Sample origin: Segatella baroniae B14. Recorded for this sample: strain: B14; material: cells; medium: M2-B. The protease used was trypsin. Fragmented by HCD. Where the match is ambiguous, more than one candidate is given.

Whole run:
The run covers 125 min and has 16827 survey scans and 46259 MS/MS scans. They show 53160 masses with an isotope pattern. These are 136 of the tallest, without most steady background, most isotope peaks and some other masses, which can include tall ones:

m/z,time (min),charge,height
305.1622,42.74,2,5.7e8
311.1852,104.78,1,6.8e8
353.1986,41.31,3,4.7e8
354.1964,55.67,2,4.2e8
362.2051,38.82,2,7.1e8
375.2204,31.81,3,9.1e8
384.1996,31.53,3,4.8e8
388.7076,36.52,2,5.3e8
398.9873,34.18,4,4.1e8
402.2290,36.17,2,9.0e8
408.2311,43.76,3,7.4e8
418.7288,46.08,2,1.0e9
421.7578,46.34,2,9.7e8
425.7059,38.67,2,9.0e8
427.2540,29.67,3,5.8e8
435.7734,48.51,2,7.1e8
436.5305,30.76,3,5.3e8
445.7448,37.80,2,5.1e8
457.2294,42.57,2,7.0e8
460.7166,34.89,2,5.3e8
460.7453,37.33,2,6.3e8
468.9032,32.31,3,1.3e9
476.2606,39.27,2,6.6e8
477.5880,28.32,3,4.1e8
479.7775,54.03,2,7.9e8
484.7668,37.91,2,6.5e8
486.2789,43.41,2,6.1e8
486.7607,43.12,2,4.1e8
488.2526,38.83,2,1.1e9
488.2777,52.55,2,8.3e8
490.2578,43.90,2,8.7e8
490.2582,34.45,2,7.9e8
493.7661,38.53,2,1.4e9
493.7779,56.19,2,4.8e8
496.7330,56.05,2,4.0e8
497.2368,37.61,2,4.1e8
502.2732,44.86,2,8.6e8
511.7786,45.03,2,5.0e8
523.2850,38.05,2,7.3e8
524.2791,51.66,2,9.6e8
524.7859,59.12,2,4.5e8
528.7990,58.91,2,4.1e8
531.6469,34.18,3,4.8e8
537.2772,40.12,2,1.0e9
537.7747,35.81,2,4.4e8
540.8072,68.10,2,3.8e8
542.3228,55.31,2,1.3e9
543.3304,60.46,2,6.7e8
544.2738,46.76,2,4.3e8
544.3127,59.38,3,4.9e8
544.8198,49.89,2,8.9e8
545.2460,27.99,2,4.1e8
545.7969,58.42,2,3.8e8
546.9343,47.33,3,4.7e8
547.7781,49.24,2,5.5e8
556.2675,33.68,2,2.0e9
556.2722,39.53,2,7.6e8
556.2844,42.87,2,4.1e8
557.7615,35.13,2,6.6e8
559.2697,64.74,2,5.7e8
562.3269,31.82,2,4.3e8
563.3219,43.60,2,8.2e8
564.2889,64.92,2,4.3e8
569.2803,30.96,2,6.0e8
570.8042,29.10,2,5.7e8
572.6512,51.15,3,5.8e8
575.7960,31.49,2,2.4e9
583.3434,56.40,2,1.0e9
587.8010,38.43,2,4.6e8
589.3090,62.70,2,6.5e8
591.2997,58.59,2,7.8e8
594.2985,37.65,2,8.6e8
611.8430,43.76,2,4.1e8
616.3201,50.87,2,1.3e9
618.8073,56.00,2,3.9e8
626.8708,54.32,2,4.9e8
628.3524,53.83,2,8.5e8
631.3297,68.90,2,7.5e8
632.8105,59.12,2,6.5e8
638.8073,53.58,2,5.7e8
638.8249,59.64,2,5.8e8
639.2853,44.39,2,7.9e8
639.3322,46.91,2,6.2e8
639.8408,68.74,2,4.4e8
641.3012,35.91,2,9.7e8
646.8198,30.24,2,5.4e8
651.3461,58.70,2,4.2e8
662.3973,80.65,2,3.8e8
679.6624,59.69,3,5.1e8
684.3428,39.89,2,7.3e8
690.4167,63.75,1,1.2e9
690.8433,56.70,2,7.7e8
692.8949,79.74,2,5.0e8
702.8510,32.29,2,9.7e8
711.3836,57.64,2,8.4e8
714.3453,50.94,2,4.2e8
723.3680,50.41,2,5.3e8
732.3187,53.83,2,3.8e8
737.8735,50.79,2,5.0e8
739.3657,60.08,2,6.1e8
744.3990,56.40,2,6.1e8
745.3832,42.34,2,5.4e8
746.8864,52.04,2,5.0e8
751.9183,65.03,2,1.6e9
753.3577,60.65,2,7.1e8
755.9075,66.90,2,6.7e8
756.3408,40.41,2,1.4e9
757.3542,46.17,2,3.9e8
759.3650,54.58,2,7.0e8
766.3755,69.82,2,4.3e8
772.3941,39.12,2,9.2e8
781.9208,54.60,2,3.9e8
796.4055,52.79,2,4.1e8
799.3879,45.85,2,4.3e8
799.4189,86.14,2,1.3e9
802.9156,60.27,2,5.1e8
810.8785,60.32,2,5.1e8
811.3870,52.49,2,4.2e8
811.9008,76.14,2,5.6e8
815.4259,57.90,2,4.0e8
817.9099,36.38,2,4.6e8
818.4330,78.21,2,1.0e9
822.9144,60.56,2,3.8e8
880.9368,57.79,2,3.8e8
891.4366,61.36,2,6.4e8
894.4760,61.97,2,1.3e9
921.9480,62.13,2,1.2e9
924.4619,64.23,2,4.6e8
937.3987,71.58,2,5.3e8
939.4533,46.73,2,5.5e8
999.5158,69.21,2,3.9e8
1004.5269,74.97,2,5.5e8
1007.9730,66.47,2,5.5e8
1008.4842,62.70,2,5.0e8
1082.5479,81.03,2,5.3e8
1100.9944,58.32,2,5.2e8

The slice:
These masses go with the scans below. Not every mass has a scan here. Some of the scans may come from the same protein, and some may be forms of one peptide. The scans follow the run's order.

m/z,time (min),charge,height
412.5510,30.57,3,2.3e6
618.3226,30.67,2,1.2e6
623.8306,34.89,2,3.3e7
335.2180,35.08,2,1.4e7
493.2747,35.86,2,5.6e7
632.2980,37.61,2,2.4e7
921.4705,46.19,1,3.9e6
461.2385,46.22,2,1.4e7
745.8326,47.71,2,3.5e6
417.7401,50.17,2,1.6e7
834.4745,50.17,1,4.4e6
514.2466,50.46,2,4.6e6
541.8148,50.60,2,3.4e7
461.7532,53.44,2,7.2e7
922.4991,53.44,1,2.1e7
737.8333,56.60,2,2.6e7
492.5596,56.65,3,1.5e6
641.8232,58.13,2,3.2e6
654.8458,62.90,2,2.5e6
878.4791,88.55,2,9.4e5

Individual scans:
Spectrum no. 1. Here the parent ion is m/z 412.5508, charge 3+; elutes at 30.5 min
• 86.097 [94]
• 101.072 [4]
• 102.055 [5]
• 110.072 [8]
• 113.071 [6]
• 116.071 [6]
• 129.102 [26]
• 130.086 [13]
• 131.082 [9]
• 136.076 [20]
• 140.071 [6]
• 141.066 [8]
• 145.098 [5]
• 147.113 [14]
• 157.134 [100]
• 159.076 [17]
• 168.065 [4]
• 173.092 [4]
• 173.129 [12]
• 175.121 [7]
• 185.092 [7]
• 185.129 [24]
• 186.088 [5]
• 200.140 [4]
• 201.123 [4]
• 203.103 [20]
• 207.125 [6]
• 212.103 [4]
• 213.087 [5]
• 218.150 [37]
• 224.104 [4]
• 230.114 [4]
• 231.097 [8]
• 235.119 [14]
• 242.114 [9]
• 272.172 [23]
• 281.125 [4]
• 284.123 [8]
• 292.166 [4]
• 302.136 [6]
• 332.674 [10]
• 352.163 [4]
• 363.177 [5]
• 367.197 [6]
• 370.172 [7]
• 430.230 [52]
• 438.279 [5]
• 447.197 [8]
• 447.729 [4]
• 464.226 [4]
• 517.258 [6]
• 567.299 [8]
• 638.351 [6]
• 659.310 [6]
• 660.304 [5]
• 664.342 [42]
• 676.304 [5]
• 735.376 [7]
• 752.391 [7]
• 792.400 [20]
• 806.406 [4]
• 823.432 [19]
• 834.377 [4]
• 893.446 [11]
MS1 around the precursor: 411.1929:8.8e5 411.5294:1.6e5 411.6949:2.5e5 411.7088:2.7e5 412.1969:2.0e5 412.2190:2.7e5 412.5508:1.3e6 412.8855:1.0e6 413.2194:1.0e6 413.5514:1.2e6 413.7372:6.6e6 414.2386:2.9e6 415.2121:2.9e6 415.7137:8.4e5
Best hit: ALGTTGAPHPDAK
P(correct): 99%
From: Thymidylate synthase complementing protein ThyX (PBR_0306, D8E081, Segatella baroniae)
Assigned peaks: 147.113 (y1), 218.150 (y2), 430.230 (y4), 664.342 (y6), 332.674 (y6 2+), 735.376 (y7), 792.400 (y8), 893.446 (y9), 185.129 (b2), 129.102 (y1-H2O), 130.086 (y1-NH3), 200.140 (y2-H2O), 201.123 (y2-NH3), 517.258 (y11-H2O 2+), 157.134 (a2), 131.082 (GT-CO internal), 141.066 (GT-H2O internal), 159.076 (GT internal), 185.092 (PD-CO internal), 203.103 (TT internal), 207.125 (PH-CO internal), 212.103 (TGA-H2O internal), 213.087 (PD internal), 230.114 (TGA internal), 235.119 (PH internal), 284.123 (PDA internal), 363.177 (GAPH internal), 447.197 (PHPD internal), 86.097 (Imm-L/I), 110.072 (Imm-H)

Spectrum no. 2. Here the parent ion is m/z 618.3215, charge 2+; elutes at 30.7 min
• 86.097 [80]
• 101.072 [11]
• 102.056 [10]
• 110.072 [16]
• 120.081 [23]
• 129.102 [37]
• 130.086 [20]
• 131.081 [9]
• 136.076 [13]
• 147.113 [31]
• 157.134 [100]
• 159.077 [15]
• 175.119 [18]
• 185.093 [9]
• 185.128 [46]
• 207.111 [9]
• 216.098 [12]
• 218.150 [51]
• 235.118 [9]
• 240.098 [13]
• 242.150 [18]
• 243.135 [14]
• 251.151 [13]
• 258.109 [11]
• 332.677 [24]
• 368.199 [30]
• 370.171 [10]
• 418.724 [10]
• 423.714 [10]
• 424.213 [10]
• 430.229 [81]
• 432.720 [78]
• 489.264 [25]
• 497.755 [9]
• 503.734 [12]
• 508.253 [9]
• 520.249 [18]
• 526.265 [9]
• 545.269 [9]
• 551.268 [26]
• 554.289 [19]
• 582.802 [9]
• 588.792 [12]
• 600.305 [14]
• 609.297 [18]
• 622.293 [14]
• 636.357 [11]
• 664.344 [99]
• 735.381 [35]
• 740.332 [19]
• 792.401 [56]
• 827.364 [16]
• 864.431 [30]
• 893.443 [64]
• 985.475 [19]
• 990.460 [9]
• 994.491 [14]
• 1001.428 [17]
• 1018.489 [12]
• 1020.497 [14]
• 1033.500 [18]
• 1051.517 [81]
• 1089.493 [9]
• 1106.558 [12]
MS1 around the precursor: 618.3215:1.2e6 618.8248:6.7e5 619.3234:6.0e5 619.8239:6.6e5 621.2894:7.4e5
Same neutral mass as scan 1, in a different charge state and at about the same time. Recurring here: that scan's y1, y2, y4, y6, y6 2+, y7, y8 and y9.
Best hit: ALGTTGAPHPDAK
P(correct): 99%
From: Thymidylate synthase complementing protein ThyX (PBR_0306, D8E081, Segatella baroniae)
Assigned peaks: 147.113 (y1), 218.150 (y2), 430.229 (y4), 664.344 (y6), 332.677 (y6 2+), 735.381 (y7), 368.199 (y7 2+), 792.401 (y8), 893.443 (y9), 994.491 (y10), 497.755 (y10 2+), 1051.517 (y11), 526.265 (y11 2+), 582.802 (y12 2+), 185.128 (b2), 242.150 (b3), 1018.489 (b11), 545.269 (b12 2+), 129.102 (y1-H2O), 130.086 (y1-NH3), 1033.500 (y11-H2O), 554.289 (b7-H2O), 157.134 (a2), 131.081 (GT-CO internal), 159.077 (GT internal), 235.118 (PH internal), 86.097 (Imm-L/I), 110.072 (Imm-H)

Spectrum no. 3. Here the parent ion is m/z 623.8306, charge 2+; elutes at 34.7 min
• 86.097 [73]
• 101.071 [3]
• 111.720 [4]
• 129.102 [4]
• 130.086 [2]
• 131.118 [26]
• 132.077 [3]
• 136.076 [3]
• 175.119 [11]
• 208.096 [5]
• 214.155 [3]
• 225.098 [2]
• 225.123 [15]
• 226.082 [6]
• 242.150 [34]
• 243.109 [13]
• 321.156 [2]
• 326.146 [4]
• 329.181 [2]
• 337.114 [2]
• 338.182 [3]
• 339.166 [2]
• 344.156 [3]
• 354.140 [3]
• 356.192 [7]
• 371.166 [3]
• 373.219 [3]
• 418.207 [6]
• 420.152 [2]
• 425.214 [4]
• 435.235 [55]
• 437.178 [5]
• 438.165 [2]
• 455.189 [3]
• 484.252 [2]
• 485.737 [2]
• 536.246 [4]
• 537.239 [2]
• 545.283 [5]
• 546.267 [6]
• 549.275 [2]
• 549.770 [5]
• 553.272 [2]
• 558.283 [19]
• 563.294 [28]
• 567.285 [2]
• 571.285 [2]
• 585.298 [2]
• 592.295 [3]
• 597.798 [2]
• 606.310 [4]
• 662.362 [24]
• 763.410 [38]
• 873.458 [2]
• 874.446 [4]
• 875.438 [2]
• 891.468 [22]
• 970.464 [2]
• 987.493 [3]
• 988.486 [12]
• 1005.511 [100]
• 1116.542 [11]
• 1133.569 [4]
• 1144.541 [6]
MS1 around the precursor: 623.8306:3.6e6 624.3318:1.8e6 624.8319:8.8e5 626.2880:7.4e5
Best hit: IQNQTVQPYR
P(correct): 99%
From: Tetratricopeptide repeat domain protein (PBR_1907, D8DZ02, Segatella baroniae)
Assigned peaks: 175.119 (y1), 338.182 (y2), 435.235 (y3), 563.294 (y4), 662.362 (y5), 763.410 (y6), 891.468 (y7), 1005.511 (y8), 1133.569 (y9), 567.285 (y9 2+), 242.150 (b2), 356.192 (b3), 484.252 (b4), 585.298 (b5), 321.156 (y2-NH3), 418.207 (y3-NH3), 545.283 (y4-H2O), 546.267 (y4-NH3), 873.458 (y7-H2O), 874.446 (y7-NH3), 987.493 (y8-H2O), 988.486 (y8-NH3), 1116.542 (y9-NH3), 558.283 (y9-H2O 2+), 225.123 (b2-NH3), 339.166 (b3-NH3), 214.155 (a2), 243.109 (QN internal), 326.146 (NQT-H2O internal), 329.181 (QTV internal), 344.156 (NQT internal), 371.166 (QNQ internal), 86.097 (Imm-L/I), 101.071 (Imm-Q), 136.076 (Imm-Y)

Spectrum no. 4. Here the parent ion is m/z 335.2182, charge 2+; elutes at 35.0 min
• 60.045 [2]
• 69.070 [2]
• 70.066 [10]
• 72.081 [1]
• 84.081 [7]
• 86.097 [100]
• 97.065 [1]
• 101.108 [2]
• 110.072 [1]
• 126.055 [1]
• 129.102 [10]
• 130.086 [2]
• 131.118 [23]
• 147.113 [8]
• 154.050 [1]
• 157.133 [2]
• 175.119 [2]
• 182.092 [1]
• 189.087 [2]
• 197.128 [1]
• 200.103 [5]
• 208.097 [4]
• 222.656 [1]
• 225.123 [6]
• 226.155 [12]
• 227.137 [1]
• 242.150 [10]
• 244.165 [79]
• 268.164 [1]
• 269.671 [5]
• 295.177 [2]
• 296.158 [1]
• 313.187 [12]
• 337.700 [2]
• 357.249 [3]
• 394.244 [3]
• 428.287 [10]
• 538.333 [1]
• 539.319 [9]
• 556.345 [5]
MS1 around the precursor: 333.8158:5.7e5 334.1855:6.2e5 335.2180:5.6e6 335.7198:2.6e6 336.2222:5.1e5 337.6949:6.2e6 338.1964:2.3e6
Best hit: unassigned

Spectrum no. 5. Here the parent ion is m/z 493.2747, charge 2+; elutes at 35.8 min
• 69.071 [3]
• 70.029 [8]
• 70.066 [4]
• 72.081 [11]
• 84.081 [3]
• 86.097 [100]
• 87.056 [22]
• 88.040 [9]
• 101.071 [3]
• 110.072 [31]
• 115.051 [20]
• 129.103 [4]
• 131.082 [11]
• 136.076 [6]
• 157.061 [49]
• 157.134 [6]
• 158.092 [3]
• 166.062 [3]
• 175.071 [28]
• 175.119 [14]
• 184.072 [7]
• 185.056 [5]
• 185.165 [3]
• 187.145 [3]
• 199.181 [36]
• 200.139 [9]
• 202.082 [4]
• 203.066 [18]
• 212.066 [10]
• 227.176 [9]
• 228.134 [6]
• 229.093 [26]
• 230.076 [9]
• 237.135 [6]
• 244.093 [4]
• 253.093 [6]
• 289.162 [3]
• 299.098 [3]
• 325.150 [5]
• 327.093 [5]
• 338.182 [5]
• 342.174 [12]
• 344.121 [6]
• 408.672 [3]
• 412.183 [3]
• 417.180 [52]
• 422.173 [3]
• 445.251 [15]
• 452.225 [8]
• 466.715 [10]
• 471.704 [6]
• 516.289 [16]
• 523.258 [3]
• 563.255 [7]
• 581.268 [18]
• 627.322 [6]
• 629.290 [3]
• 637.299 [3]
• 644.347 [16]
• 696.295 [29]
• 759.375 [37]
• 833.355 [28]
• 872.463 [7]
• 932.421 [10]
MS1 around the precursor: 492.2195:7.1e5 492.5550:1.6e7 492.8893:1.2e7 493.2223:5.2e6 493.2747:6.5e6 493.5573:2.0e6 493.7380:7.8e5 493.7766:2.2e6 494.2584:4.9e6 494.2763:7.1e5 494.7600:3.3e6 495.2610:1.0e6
Best hit: ILDQAGVNR
P(correct): 99%
From: Small ribosomal subunit protein uS13 (rpsM, D8E037, Segatella baroniae)
Assigned peaks: 175.119 (y1), 289.162 (y2), 445.251 (y4), 516.289 (y5), 644.347 (y6), 759.375 (y7), 872.463 (y8), 227.176 (b2), 158.092 (y1-NH3), 627.322 (y6-NH3), 199.181 (a2), 228.134 (AGV internal), 72.081 (Imm-V), 86.097 (Imm-L/I), 87.056 (Imm-N), 88.040 (Imm-D), 101.071 (Imm-Q)
Probable co-eluting peptide: SDNNLVHDENYR (3+, m/z 492.55): 203.066 (b2), 338.182 (y2), 452.225 (y3), 581.268 (y4), 696.295 (y5), 833.355 (y6), 932.421 (y7)

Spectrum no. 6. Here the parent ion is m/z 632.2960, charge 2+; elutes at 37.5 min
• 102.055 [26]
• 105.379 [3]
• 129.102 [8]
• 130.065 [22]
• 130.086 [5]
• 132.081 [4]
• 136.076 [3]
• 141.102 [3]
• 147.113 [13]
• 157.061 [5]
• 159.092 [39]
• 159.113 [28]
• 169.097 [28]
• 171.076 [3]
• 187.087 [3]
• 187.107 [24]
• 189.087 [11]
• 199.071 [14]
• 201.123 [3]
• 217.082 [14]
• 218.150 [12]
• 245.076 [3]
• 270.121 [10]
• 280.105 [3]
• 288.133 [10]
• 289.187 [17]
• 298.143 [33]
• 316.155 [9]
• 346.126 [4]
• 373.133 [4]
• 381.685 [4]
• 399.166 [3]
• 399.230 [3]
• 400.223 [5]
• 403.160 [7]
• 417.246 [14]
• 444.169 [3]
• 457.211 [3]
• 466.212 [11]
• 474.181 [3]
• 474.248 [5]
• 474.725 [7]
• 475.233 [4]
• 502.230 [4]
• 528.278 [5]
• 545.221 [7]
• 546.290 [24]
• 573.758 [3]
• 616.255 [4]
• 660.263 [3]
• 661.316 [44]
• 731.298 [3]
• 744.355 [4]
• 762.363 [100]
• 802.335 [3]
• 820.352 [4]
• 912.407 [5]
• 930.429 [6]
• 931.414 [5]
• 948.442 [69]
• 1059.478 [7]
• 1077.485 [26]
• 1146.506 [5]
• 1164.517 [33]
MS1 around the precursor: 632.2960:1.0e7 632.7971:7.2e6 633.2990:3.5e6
Best hit: VSEWTDEQAAK
P(correct): 99%
From: Small ribosomal subunit protein uS13 (rpsM, D8E037, Segatella baroniae)
Assigned peaks: 147.113 (y1), 218.150 (y2), 289.187 (y3), 417.246 (y4), 546.290 (y5), 661.316 (y6), 762.363 (y7), 381.685 (y7 2+), 948.442 (y8), 474.725 (y8 2+), 1077.485 (y9), 1164.517 (y10), 187.107 (b2), 502.230 (b4), 129.102 (y1-H2O), 130.086 (y1-NH3), 201.123 (y2-NH3), 400.223 (y4-NH3), 528.278 (y5-H2O), 744.355 (y7-H2O), 930.429 (y8-H2O), 931.414 (y8-NH3), 466.212 (y8-NH3 2+), 1059.478 (y9-H2O), 1146.506 (y10-H2O), 573.758 (y10-H2O 2+), 169.097 (b2-H2O), 298.143 (b3-H2O), 159.113 (a2), 189.087 (SE-CO internal), 199.071 (SE-H2O internal), 217.082 (SE internal), 245.076 (DE internal), 288.133 (WT internal), 346.126 (TDE internal), 373.133 (DEQ internal), 403.160 (SEW internal), 474.181 (TDEQ internal), 102.055 (Imm-E), 159.092 (Imm-W)

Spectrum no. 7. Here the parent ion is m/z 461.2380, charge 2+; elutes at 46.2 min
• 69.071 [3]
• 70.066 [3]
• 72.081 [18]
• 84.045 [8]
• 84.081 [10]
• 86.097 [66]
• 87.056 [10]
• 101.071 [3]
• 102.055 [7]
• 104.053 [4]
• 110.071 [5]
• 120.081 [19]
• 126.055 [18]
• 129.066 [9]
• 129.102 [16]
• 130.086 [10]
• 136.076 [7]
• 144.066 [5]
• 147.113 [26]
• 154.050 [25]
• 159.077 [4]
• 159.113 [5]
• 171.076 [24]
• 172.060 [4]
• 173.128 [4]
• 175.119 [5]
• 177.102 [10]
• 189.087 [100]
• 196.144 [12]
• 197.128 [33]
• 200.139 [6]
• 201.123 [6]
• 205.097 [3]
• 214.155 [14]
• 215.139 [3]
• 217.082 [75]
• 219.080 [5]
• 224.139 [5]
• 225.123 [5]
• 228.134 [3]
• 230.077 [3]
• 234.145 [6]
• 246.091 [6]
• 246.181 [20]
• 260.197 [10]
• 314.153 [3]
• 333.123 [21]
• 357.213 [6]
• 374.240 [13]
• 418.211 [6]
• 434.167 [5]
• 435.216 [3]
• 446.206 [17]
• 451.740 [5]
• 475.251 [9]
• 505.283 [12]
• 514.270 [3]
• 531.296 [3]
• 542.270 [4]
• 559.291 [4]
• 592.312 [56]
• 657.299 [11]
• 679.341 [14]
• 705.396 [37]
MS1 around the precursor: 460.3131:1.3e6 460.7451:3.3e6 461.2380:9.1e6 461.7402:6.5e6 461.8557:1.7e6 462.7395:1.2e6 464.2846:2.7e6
Best hit: SEISMNIK
P(correct): 99%
From: Small ribosomal subunit protein uS13 (rpsM, D8E037, Segatella baroniae)
Assigned peaks: 147.113 (y1), 260.197 (y2), 374.240 (y3), 505.283 (y4), 592.312 (y5), 705.396 (y6), 217.082 (b2), 129.102 (y1-H2O), 130.086 (y1-NH3), 357.213 (y3-NH3), 189.087 (a2), 173.128 (IS-CO internal), 200.139 (NI-CO internal), 201.123 (IS internal), 219.080 (SM internal), 228.134 (NI internal), 246.091 (MN internal), 333.123 (SMN internal), 446.206 (ISMN internal), 84.045 (Imm-E-H2O), 84.081 (Imm-K-NH3), 86.097 (Imm-L/I), 87.056 (Imm-N), 102.055 (Imm-E), 104.053 (Imm-M)

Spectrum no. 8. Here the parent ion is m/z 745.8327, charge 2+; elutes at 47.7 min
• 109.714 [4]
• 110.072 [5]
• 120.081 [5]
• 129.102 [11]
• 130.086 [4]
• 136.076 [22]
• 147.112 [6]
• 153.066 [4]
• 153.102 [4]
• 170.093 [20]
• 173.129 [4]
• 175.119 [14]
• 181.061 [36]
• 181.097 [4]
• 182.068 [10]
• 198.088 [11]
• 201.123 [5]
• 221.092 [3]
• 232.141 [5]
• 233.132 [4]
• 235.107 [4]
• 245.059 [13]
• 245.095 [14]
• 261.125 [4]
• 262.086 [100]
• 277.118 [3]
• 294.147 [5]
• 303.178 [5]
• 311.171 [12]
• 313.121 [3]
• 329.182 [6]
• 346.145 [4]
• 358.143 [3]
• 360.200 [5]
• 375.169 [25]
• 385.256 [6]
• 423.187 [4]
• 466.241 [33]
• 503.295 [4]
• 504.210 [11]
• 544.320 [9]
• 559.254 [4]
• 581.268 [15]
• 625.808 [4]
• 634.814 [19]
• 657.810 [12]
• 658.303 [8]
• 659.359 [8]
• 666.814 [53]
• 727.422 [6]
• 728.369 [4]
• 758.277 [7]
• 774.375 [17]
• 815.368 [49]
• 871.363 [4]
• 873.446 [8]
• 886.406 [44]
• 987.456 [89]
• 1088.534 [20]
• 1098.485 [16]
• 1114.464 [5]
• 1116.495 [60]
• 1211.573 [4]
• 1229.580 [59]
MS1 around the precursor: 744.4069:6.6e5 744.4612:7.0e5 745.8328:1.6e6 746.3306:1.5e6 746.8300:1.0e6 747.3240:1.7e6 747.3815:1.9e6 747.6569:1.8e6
Best hit: NM[Oxidation]LETAAYDYQR
P(correct): 99%
From: Tetratricopeptide repeat domain protein (PBR_1907, D8DZ02, Segatella baroniae)
Assigned peaks: 175.119 (y1), 303.178 (y2), 466.241 (y3), 581.268 (y4), 815.368 (y6), 886.406 (y7), 987.456 (y8), 1116.495 (y9), 1229.580 (y10), 262.086 (b2), 375.169 (b3), 504.210 (b4), 1098.485 (y9-H2O), 1211.573 (y10-H2O), 198.088 (b2-CH4SO), 245.059 (b2-NH3), 311.171 (b3-CH4SO), 358.143 (b3-NH3), 233.132 (M[Oxidation]L-CO internal), 235.107 (AY internal), 261.125 (M[Oxidation]L internal), 136.076 (Imm-Y)

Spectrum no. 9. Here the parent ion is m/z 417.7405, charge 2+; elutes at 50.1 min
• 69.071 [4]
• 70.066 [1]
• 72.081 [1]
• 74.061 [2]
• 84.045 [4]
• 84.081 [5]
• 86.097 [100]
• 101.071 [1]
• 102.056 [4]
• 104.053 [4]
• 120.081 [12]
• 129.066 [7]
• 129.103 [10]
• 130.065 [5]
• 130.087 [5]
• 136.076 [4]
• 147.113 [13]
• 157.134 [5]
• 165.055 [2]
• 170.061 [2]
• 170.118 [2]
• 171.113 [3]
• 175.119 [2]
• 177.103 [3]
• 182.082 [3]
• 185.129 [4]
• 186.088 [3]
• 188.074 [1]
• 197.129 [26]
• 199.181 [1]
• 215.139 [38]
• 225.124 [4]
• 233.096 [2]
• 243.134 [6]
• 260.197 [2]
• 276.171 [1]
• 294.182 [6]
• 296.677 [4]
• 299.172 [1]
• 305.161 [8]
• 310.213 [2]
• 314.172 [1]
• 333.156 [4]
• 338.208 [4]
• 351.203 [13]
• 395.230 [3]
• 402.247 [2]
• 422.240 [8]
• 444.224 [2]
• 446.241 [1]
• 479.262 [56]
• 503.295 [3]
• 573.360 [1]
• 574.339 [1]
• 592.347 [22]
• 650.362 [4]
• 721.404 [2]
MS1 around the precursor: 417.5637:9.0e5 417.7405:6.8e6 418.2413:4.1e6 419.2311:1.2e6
Best hit: EIIGAGFK
P(correct): 98%
From: Small ribosomal subunit protein uS13 (rpsM, D8E037, Segatella baroniae)
Assigned peaks: 147.113 (y1), 294.182 (y2), 351.203 (y3), 422.240 (y4), 479.262 (y5), 592.347 (y6), 296.677 (y6 2+), 243.134 (b2), 129.103 (y1-H2O), 130.087 (y1-NH3), 276.171 (y2-H2O), 225.124 (b2-H2O), 338.208 (b3-H2O), 395.230 (b4-H2O), 102.056 (a1), 215.139 (a2), 101.071 (GA-CO internal), 129.066 (GA internal), 171.113 (IG internal), 186.088 (GAG internal), 299.172 (IGAG internal), 333.156 (GAGF internal), 84.045 (Imm-E-H2O), 84.081 (Imm-K-NH3), 86.097 (Imm-L/I), 120.081 (Imm-F)
Probable co-eluting peptide: LAFTAGVR (2+, m/z 417.75): 175.119 (y1), 185.129 (b2), 402.247 (y4), 503.295 (y5), 650.362 (y6), 721.404 (y7)

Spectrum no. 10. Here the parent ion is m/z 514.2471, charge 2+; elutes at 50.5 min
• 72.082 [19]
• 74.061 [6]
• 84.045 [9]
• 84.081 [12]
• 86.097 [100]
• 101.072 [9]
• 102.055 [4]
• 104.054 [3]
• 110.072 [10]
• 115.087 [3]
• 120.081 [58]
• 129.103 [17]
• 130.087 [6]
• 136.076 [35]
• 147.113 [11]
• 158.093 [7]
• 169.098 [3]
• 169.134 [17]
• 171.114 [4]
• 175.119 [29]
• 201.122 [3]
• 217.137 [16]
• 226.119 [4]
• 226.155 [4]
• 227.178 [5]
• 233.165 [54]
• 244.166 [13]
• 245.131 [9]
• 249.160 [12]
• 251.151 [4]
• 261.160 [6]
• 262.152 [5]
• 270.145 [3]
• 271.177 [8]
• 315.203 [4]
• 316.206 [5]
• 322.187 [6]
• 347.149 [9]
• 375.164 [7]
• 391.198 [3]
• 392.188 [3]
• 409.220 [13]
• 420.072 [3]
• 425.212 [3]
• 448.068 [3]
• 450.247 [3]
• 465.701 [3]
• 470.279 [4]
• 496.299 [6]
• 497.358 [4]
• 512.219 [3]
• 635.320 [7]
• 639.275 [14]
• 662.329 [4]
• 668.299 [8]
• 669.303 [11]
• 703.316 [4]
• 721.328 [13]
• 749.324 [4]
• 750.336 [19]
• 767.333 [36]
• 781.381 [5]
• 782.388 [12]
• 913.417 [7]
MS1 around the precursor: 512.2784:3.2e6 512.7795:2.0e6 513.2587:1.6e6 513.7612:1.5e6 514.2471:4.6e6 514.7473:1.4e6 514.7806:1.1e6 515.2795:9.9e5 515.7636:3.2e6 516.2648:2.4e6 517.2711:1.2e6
Best hit: none found

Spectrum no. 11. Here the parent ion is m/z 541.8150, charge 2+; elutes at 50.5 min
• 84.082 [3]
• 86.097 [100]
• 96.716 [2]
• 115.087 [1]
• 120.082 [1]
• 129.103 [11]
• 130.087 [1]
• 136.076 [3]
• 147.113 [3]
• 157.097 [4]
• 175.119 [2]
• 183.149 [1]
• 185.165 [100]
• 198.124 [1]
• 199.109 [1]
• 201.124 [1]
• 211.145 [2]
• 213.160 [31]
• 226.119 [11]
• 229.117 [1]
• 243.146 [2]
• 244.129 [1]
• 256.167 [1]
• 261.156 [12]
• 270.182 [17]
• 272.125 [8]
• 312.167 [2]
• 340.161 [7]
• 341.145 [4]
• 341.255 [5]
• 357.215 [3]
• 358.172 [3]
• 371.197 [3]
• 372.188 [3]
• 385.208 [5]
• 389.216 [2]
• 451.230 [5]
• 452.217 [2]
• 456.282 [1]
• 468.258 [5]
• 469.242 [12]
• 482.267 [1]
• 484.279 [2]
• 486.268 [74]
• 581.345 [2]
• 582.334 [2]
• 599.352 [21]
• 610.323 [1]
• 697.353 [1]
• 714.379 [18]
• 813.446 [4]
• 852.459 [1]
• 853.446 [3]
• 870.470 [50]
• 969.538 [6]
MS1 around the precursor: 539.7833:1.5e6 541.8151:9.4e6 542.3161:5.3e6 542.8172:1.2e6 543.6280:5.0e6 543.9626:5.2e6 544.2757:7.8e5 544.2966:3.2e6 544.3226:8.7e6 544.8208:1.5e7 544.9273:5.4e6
Best hit: IVGVDLPQNK
P(correct): 99%
From: Small ribosomal subunit protein uS13 (rpsM, D8E037, Segatella baroniae)
Assigned peaks: 147.113 (y1), 261.156 (y2), 389.216 (y3), 486.268 (y4), 599.352 (y5), 714.379 (y6), 813.446 (y7), 870.470 (y8), 969.538 (y9), 213.160 (b2), 270.182 (b3), 484.279 (b5), 129.103 (y1-H2O), 130.087 (y1-NH3), 243.146 (y2-H2O), 244.129 (y2-NH3), 372.188 (y3-NH3), 468.258 (y4-H2O), 469.242 (y4-NH3), 697.353 (y6-NH3), 852.459 (y8-H2O), 853.446 (y8-NH3), 185.165 (a2), 456.282 (a5), 157.097 (VG internal), 183.149 (LP-CO internal), 198.124 (PQ-CO internal), 201.124 (DL-CO internal), 211.145 (LP internal), 226.119 (PQ internal), 229.117 (DL internal), 256.167 (VGV internal), 272.125 (GVD internal), 340.161 (PQN internal), 385.208 (GVDL internal), 84.082 (Imm-K-NH3), 86.097 (Imm-L/I)

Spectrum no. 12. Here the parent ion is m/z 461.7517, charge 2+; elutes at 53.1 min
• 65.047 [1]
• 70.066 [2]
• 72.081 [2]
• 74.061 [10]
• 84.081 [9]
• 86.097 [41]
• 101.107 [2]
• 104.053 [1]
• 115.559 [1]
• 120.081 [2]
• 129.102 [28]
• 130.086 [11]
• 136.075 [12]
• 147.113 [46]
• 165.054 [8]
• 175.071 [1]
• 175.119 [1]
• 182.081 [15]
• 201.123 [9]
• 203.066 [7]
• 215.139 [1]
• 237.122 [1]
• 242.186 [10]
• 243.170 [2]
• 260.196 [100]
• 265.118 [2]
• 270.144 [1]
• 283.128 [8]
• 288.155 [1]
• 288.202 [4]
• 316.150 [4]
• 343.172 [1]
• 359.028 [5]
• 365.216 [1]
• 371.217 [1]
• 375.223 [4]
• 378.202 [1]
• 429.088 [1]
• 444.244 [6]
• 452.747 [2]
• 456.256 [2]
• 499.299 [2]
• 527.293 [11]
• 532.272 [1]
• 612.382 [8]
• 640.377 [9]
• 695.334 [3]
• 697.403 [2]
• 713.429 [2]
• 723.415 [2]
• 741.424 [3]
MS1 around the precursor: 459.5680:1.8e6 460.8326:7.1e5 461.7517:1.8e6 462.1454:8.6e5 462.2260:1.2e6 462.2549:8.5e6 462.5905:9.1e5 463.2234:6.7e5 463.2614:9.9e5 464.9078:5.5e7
Best hit: RGEIALTY
P(correct): 98%
From: Small ribosomal subunit protein uS13 (rpsM, D8E037, Segatella baroniae)
Assigned peaks: 182.081 (y1), 283.128 (y2), 343.172 (b3), 456.256 (b4), 527.293 (b5), 640.377 (b6), 741.424 (b7), 371.217 (b7 2+), 265.118 (y2-H2O), 378.202 (y3-H2O), 723.415 (b7-H2O), 499.299 (a5), 612.382 (a6), 713.429 (a7), 452.747 (p-H2O 2+), 74.061 (Imm-T), 86.097 (Imm-L/I), 136.075 (Imm-Y)

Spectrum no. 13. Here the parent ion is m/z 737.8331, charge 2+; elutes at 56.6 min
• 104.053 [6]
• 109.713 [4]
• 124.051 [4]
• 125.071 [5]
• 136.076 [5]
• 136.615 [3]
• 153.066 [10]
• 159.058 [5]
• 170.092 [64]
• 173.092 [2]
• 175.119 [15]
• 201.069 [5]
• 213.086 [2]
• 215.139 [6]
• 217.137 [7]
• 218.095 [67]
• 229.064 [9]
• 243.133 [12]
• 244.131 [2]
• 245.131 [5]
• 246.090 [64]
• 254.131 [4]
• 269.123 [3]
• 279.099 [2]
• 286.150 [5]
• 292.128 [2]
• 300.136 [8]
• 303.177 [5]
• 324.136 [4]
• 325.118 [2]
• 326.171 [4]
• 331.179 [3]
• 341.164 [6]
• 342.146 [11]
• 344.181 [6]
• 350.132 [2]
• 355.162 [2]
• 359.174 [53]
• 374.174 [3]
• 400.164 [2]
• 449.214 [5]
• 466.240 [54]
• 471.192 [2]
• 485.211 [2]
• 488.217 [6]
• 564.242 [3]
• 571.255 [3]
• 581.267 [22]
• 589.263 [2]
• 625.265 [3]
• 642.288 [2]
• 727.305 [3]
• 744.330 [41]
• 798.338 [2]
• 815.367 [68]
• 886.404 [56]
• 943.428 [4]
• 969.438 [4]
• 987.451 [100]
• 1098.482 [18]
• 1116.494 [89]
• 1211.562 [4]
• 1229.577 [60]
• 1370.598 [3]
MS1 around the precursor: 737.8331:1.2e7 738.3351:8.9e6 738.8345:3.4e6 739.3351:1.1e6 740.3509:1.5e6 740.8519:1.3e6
Against scan 8, the neutral mass is about 16.00 Da lighter. Shared peaks include scan 8's y2, y3, y4, y6, y7, y8, y9 and y10. Moved by the same mass: that scan's b2 to 246.090, b3 to 359.174, b4 to 488.217.
Best hit: NMLETAAYDYQR
P(correct): 99%
From: Tetratricopeptide repeat domain protein (PBR_1907, D8DZ02, Segatella baroniae)
Assigned peaks: 175.119 (y1), 303.177 (y2), 466.240 (y3), 581.267 (y4), 744.330 (y5), 815.367 (y6), 886.404 (y7), 987.451 (y8), 1116.494 (y9), 1229.577 (y10), 246.090 (b2), 359.174 (b3), 488.217 (b4), 589.263 (b5), 286.150 (y2-NH3), 449.214 (y3-NH3), 564.242 (y4-NH3), 727.305 (y5-NH3), 798.338 (y6-NH3), 969.438 (y8-H2O), 1098.482 (y9-H2O), 1211.562 (y10-H2O), 229.064 (b2-NH3), 341.164 (b3-H2O), 342.146 (b3-NH3), 471.192 (b4-NH3), 571.255 (b5-H2O), 642.288 (b6-H2O), 218.095 (a2), 331.179 (a3), 173.092 (TA internal), 215.139 (LE-CO internal), 217.137 (ML-CO internal), 243.133 (LE internal), 244.131 (TAA internal), 245.131 (ML internal), 279.099 (YD internal), 292.128 (YQ internal), 326.171 (LET-H2O internal), 344.181 (LET internal), 350.132 (AYD internal), 374.174 (MLE internal), 104.053 (Imm-M), 136.076 (Imm-Y)

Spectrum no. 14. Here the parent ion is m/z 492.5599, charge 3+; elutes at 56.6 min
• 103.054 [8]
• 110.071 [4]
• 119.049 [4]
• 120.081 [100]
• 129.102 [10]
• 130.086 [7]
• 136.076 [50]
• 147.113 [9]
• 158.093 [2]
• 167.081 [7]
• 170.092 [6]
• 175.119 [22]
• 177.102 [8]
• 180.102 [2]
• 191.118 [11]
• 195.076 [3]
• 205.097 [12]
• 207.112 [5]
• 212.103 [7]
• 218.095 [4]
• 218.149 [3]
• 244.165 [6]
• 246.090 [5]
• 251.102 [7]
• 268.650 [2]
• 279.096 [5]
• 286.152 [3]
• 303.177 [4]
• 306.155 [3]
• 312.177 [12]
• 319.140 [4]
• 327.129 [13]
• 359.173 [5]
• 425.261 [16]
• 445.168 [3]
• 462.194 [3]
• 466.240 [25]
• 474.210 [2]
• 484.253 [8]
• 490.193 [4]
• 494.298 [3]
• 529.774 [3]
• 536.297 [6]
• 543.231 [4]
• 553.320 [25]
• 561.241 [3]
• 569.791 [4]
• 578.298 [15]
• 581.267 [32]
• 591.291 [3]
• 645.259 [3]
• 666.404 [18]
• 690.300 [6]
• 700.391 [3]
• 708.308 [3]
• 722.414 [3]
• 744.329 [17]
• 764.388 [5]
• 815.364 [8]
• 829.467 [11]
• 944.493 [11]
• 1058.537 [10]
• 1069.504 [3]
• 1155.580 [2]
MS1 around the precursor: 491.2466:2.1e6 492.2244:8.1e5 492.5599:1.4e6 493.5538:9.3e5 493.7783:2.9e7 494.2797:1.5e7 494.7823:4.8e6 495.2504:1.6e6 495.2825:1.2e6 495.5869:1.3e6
Best hit: NMLETAAYDYQR isolated at M+1
P(correct): 99%
From: Tetratricopeptide repeat domain protein (PBR_1907, D8DZ02, Segatella baroniae)
Assigned peaks: 175.119 (y1), 303.177 (y2), 466.240 (y3), 581.267 (y4), 744.329 (y5), 815.364 (y6), 246.090 (b2), 359.173 (b3), 158.093 (y1-NH3), 286.152 (y2-NH3), 218.095 (a2), 136.076 (Imm-Y)

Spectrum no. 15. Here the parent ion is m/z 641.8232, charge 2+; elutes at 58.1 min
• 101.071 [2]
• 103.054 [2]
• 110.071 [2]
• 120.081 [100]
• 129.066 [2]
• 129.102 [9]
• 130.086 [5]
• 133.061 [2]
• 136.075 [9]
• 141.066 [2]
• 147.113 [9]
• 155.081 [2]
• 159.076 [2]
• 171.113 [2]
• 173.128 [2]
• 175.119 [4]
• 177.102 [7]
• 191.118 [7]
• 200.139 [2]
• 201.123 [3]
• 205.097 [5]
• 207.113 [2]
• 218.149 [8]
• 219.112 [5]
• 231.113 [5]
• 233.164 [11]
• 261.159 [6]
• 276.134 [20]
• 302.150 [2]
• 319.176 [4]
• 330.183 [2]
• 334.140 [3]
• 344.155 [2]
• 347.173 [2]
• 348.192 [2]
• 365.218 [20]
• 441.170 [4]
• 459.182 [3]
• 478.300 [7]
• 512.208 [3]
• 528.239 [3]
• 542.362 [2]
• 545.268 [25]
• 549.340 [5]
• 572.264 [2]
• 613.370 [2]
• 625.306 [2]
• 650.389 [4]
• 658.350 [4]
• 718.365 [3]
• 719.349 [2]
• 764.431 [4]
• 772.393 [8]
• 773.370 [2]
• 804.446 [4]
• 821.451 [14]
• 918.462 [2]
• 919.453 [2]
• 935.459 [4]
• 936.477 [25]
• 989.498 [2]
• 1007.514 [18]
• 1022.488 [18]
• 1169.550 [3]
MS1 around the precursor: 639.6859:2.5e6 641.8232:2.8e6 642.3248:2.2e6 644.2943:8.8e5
Best hit: AGFADGNTAIFAK
P(correct): 99%
From: Putative lipoprotein (PBR_0388, D8DV16, Segatella baroniae)
Assigned peaks: 147.113 (y1), 218.149 (y2), 365.218 (y3), 478.300 (y4), 549.340 (y5), 650.389 (y6), 764.431 (y7), 821.451 (y8), 936.477 (y9), 1007.514 (y10), 129.066 (b2), 276.134 (b3), 347.173 (b4), 129.102 (y1-H2O), 130.086 (y1-NH3), 200.139 (y2-H2O), 201.123 (y2-NH3), 348.192 (y3-NH3), 918.462 (y9-H2O), 919.453 (y9-NH3), 989.498 (y10-H2O), 101.071 (a2), 319.176 (a4), 177.102 (GF-CO internal), 191.118 (FA-CO internal), 205.097 (GF internal), 219.112 (FA internal), 233.164 (IF-CO internal), 261.159 (IF internal), 334.140 (FAD internal), 344.155 (GNTA internal), 120.081 (Imm-F)

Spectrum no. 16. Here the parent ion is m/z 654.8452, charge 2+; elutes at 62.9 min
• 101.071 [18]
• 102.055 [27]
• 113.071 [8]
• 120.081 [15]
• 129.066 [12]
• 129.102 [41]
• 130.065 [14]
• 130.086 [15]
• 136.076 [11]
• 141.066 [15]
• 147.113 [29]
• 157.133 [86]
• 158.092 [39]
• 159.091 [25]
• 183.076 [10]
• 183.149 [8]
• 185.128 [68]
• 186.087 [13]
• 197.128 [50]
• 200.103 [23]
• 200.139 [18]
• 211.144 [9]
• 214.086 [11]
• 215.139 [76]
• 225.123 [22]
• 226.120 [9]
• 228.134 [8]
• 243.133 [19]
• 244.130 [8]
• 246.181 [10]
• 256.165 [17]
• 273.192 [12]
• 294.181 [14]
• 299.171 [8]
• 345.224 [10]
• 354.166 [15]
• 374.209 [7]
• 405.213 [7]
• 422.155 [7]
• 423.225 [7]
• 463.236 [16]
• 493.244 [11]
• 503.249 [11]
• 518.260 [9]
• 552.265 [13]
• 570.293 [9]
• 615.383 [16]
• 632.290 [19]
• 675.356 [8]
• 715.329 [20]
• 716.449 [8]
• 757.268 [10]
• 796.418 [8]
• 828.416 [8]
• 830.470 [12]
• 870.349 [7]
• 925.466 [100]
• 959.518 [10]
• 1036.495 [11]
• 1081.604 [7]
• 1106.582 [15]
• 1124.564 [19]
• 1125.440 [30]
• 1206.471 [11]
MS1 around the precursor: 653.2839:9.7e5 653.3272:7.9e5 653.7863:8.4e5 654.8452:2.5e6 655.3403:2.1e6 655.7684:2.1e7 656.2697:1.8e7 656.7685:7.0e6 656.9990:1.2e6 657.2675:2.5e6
Best hit: AIAQPLYEEFK
P(correct): 99%
From: Thymidylate synthase complementing protein ThyX (PBR_0306, D8E081, Segatella baroniae)
Assigned peaks: 147.113 (y1), 294.181 (y2), 423.225 (y3), 552.265 (y4), 715.329 (y5), 828.416 (y6), 925.466 (y7), 463.236 (y7 2+), 1124.564 (y9), 185.128 (b2), 256.165 (b3), 129.102 (y1-H2O), 130.086 (y1-NH3), 405.213 (y3-H2O), 1036.495 (y8-NH3), 518.260 (y8-H2O 2+), 157.133 (a2), 374.209 (PLY internal), 422.155 (YEE internal), 503.249 (PLYE internal), 632.290 (PLYEE internal), 101.071 (Imm-Q), 102.055 (Imm-E), 120.081 (Imm-F), 136.076 (Imm-Y)
Probable co-eluting peptide: EIELEDKFENTGAQLVK (3+, m/z 655.00): 243.133 (b2), 246.181 (y2), 615.383 (y6), 830.470 (y8), 959.518 (y9), 1106.582 (y10)

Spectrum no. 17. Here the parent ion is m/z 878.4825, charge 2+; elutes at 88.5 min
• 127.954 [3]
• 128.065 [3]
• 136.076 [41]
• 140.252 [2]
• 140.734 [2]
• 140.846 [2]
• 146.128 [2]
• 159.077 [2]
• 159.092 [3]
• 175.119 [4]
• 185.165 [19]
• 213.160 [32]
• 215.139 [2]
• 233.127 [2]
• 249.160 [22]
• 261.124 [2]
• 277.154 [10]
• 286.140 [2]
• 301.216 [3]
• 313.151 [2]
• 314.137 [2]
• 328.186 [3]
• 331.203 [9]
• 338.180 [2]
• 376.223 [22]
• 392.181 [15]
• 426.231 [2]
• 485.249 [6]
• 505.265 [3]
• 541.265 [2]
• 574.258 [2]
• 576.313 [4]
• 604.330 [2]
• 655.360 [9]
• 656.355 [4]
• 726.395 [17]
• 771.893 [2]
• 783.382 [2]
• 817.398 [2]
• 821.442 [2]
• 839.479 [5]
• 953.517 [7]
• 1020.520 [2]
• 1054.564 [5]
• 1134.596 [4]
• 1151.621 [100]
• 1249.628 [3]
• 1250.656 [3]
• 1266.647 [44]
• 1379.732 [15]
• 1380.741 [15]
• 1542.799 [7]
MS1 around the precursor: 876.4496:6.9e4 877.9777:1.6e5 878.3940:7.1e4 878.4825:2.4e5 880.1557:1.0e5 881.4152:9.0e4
Best hit: VLYIDPTNIAGLFYR isolated at M+1
P(correct): 99%
From: Tetratricopeptide repeat domain protein (PBR_1907, D8DZ02, Segatella baroniae)
Assigned peaks: 175.119 (y1), 338.180 (y2), 485.249 (y3), 655.360 (y5), 726.395 (y6), 839.479 (y7), 953.517 (y8), 1054.564 (y9), 1151.621 (y10), 576.313 (y10 2+), 1266.647 (y11), 1379.732 (y12), 1542.799 (y13), 771.893 (y13 2+), 213.160 (b2), 376.223 (b3), 604.330 (b5), 1134.596 (y10-NH3), 1249.628 (y11-NH3), 185.165 (a2), 249.160 (LY-CO internal), 277.154 (LY internal), 313.151 (PTN internal), 314.137 (DPT internal), 392.181 (YID internal), 426.231 (PTNI internal), 505.265 (LYID internal), 136.076 (Imm-Y), 1380.741 (y12 13C)

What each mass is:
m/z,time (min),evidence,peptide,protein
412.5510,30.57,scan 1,ALGTTGAPHPDAK,Thymidylate synthase complementing protein ThyX (D8E081)
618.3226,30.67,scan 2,ALGTTGAPHPDAK,Thymidylate synthase complementing protein ThyX (D8E081)
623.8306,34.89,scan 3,IQNQTVQPYR,Tetratricopeptide repeat domain protein (D8DZ02)
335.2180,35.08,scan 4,not assigned,-
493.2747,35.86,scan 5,ILDQAGVNR,rpsM
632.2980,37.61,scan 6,VSEWTDEQAAK,rpsM
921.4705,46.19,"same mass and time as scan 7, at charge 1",SEISMNIK,rpsM
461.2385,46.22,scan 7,SEISMNIK,rpsM
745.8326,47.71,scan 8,NM[Oxidation]LETAAYDYQR,Tetratricopeptide repeat domain protein (D8DZ02)
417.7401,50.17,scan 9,EIIGAGFK,rpsM
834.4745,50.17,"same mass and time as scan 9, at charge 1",EIIGAGFK,rpsM
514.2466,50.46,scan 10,not assigned,-
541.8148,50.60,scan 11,IVGVDLPQNK,rpsM
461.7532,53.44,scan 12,RGEIALTY,rpsM
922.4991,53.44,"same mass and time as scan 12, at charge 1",RGEIALTY,rpsM
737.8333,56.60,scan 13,NMLETAAYDYQR,Tetratricopeptide repeat domain protein (D8DZ02)
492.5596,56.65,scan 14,NMLETAAYDYQR isolated at M+1,Tetratricopeptide repeat domain protein (D8DZ02)
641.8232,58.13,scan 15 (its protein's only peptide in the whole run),AGFADGNTAIFAK,Putative lipoprotein (D8DV16) (rests on one peptide)
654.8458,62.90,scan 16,AIAQPLYEEFK,Thymidylate synthase complementing protein ThyX (D8E081)
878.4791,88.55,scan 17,VLYIDPTNIAGLFYR isolated at M+1,Tetratricopeptide repeat domain protein (D8DZ02)

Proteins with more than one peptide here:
- Scans 1, 2 and 16: 2 peptides of Thymidylate synthase complementing protein ThyX (PBR_0306, D8E081, Segatella baroniae). These scans cover residues 277-300 of its 306 residues.
- Scans 3, 8, 13, 14 and 17: 3 peptides of Tetratricopeptide repeat domain protein (PBR_1907, D8DZ02, Segatella baroniae). These scans cover residues 29-38, 85-99 and 175-186 of its 243 residues.
- Scans 5, 6, 7, 9, 11 and 12: 6 peptides of Small ribosomal subunit protein uS13 (rpsM, D8E037, Segatella baroniae). These scans cover residues 5-22, 34-42, 46-56, 59-66 and 73-80 of its 126 residues.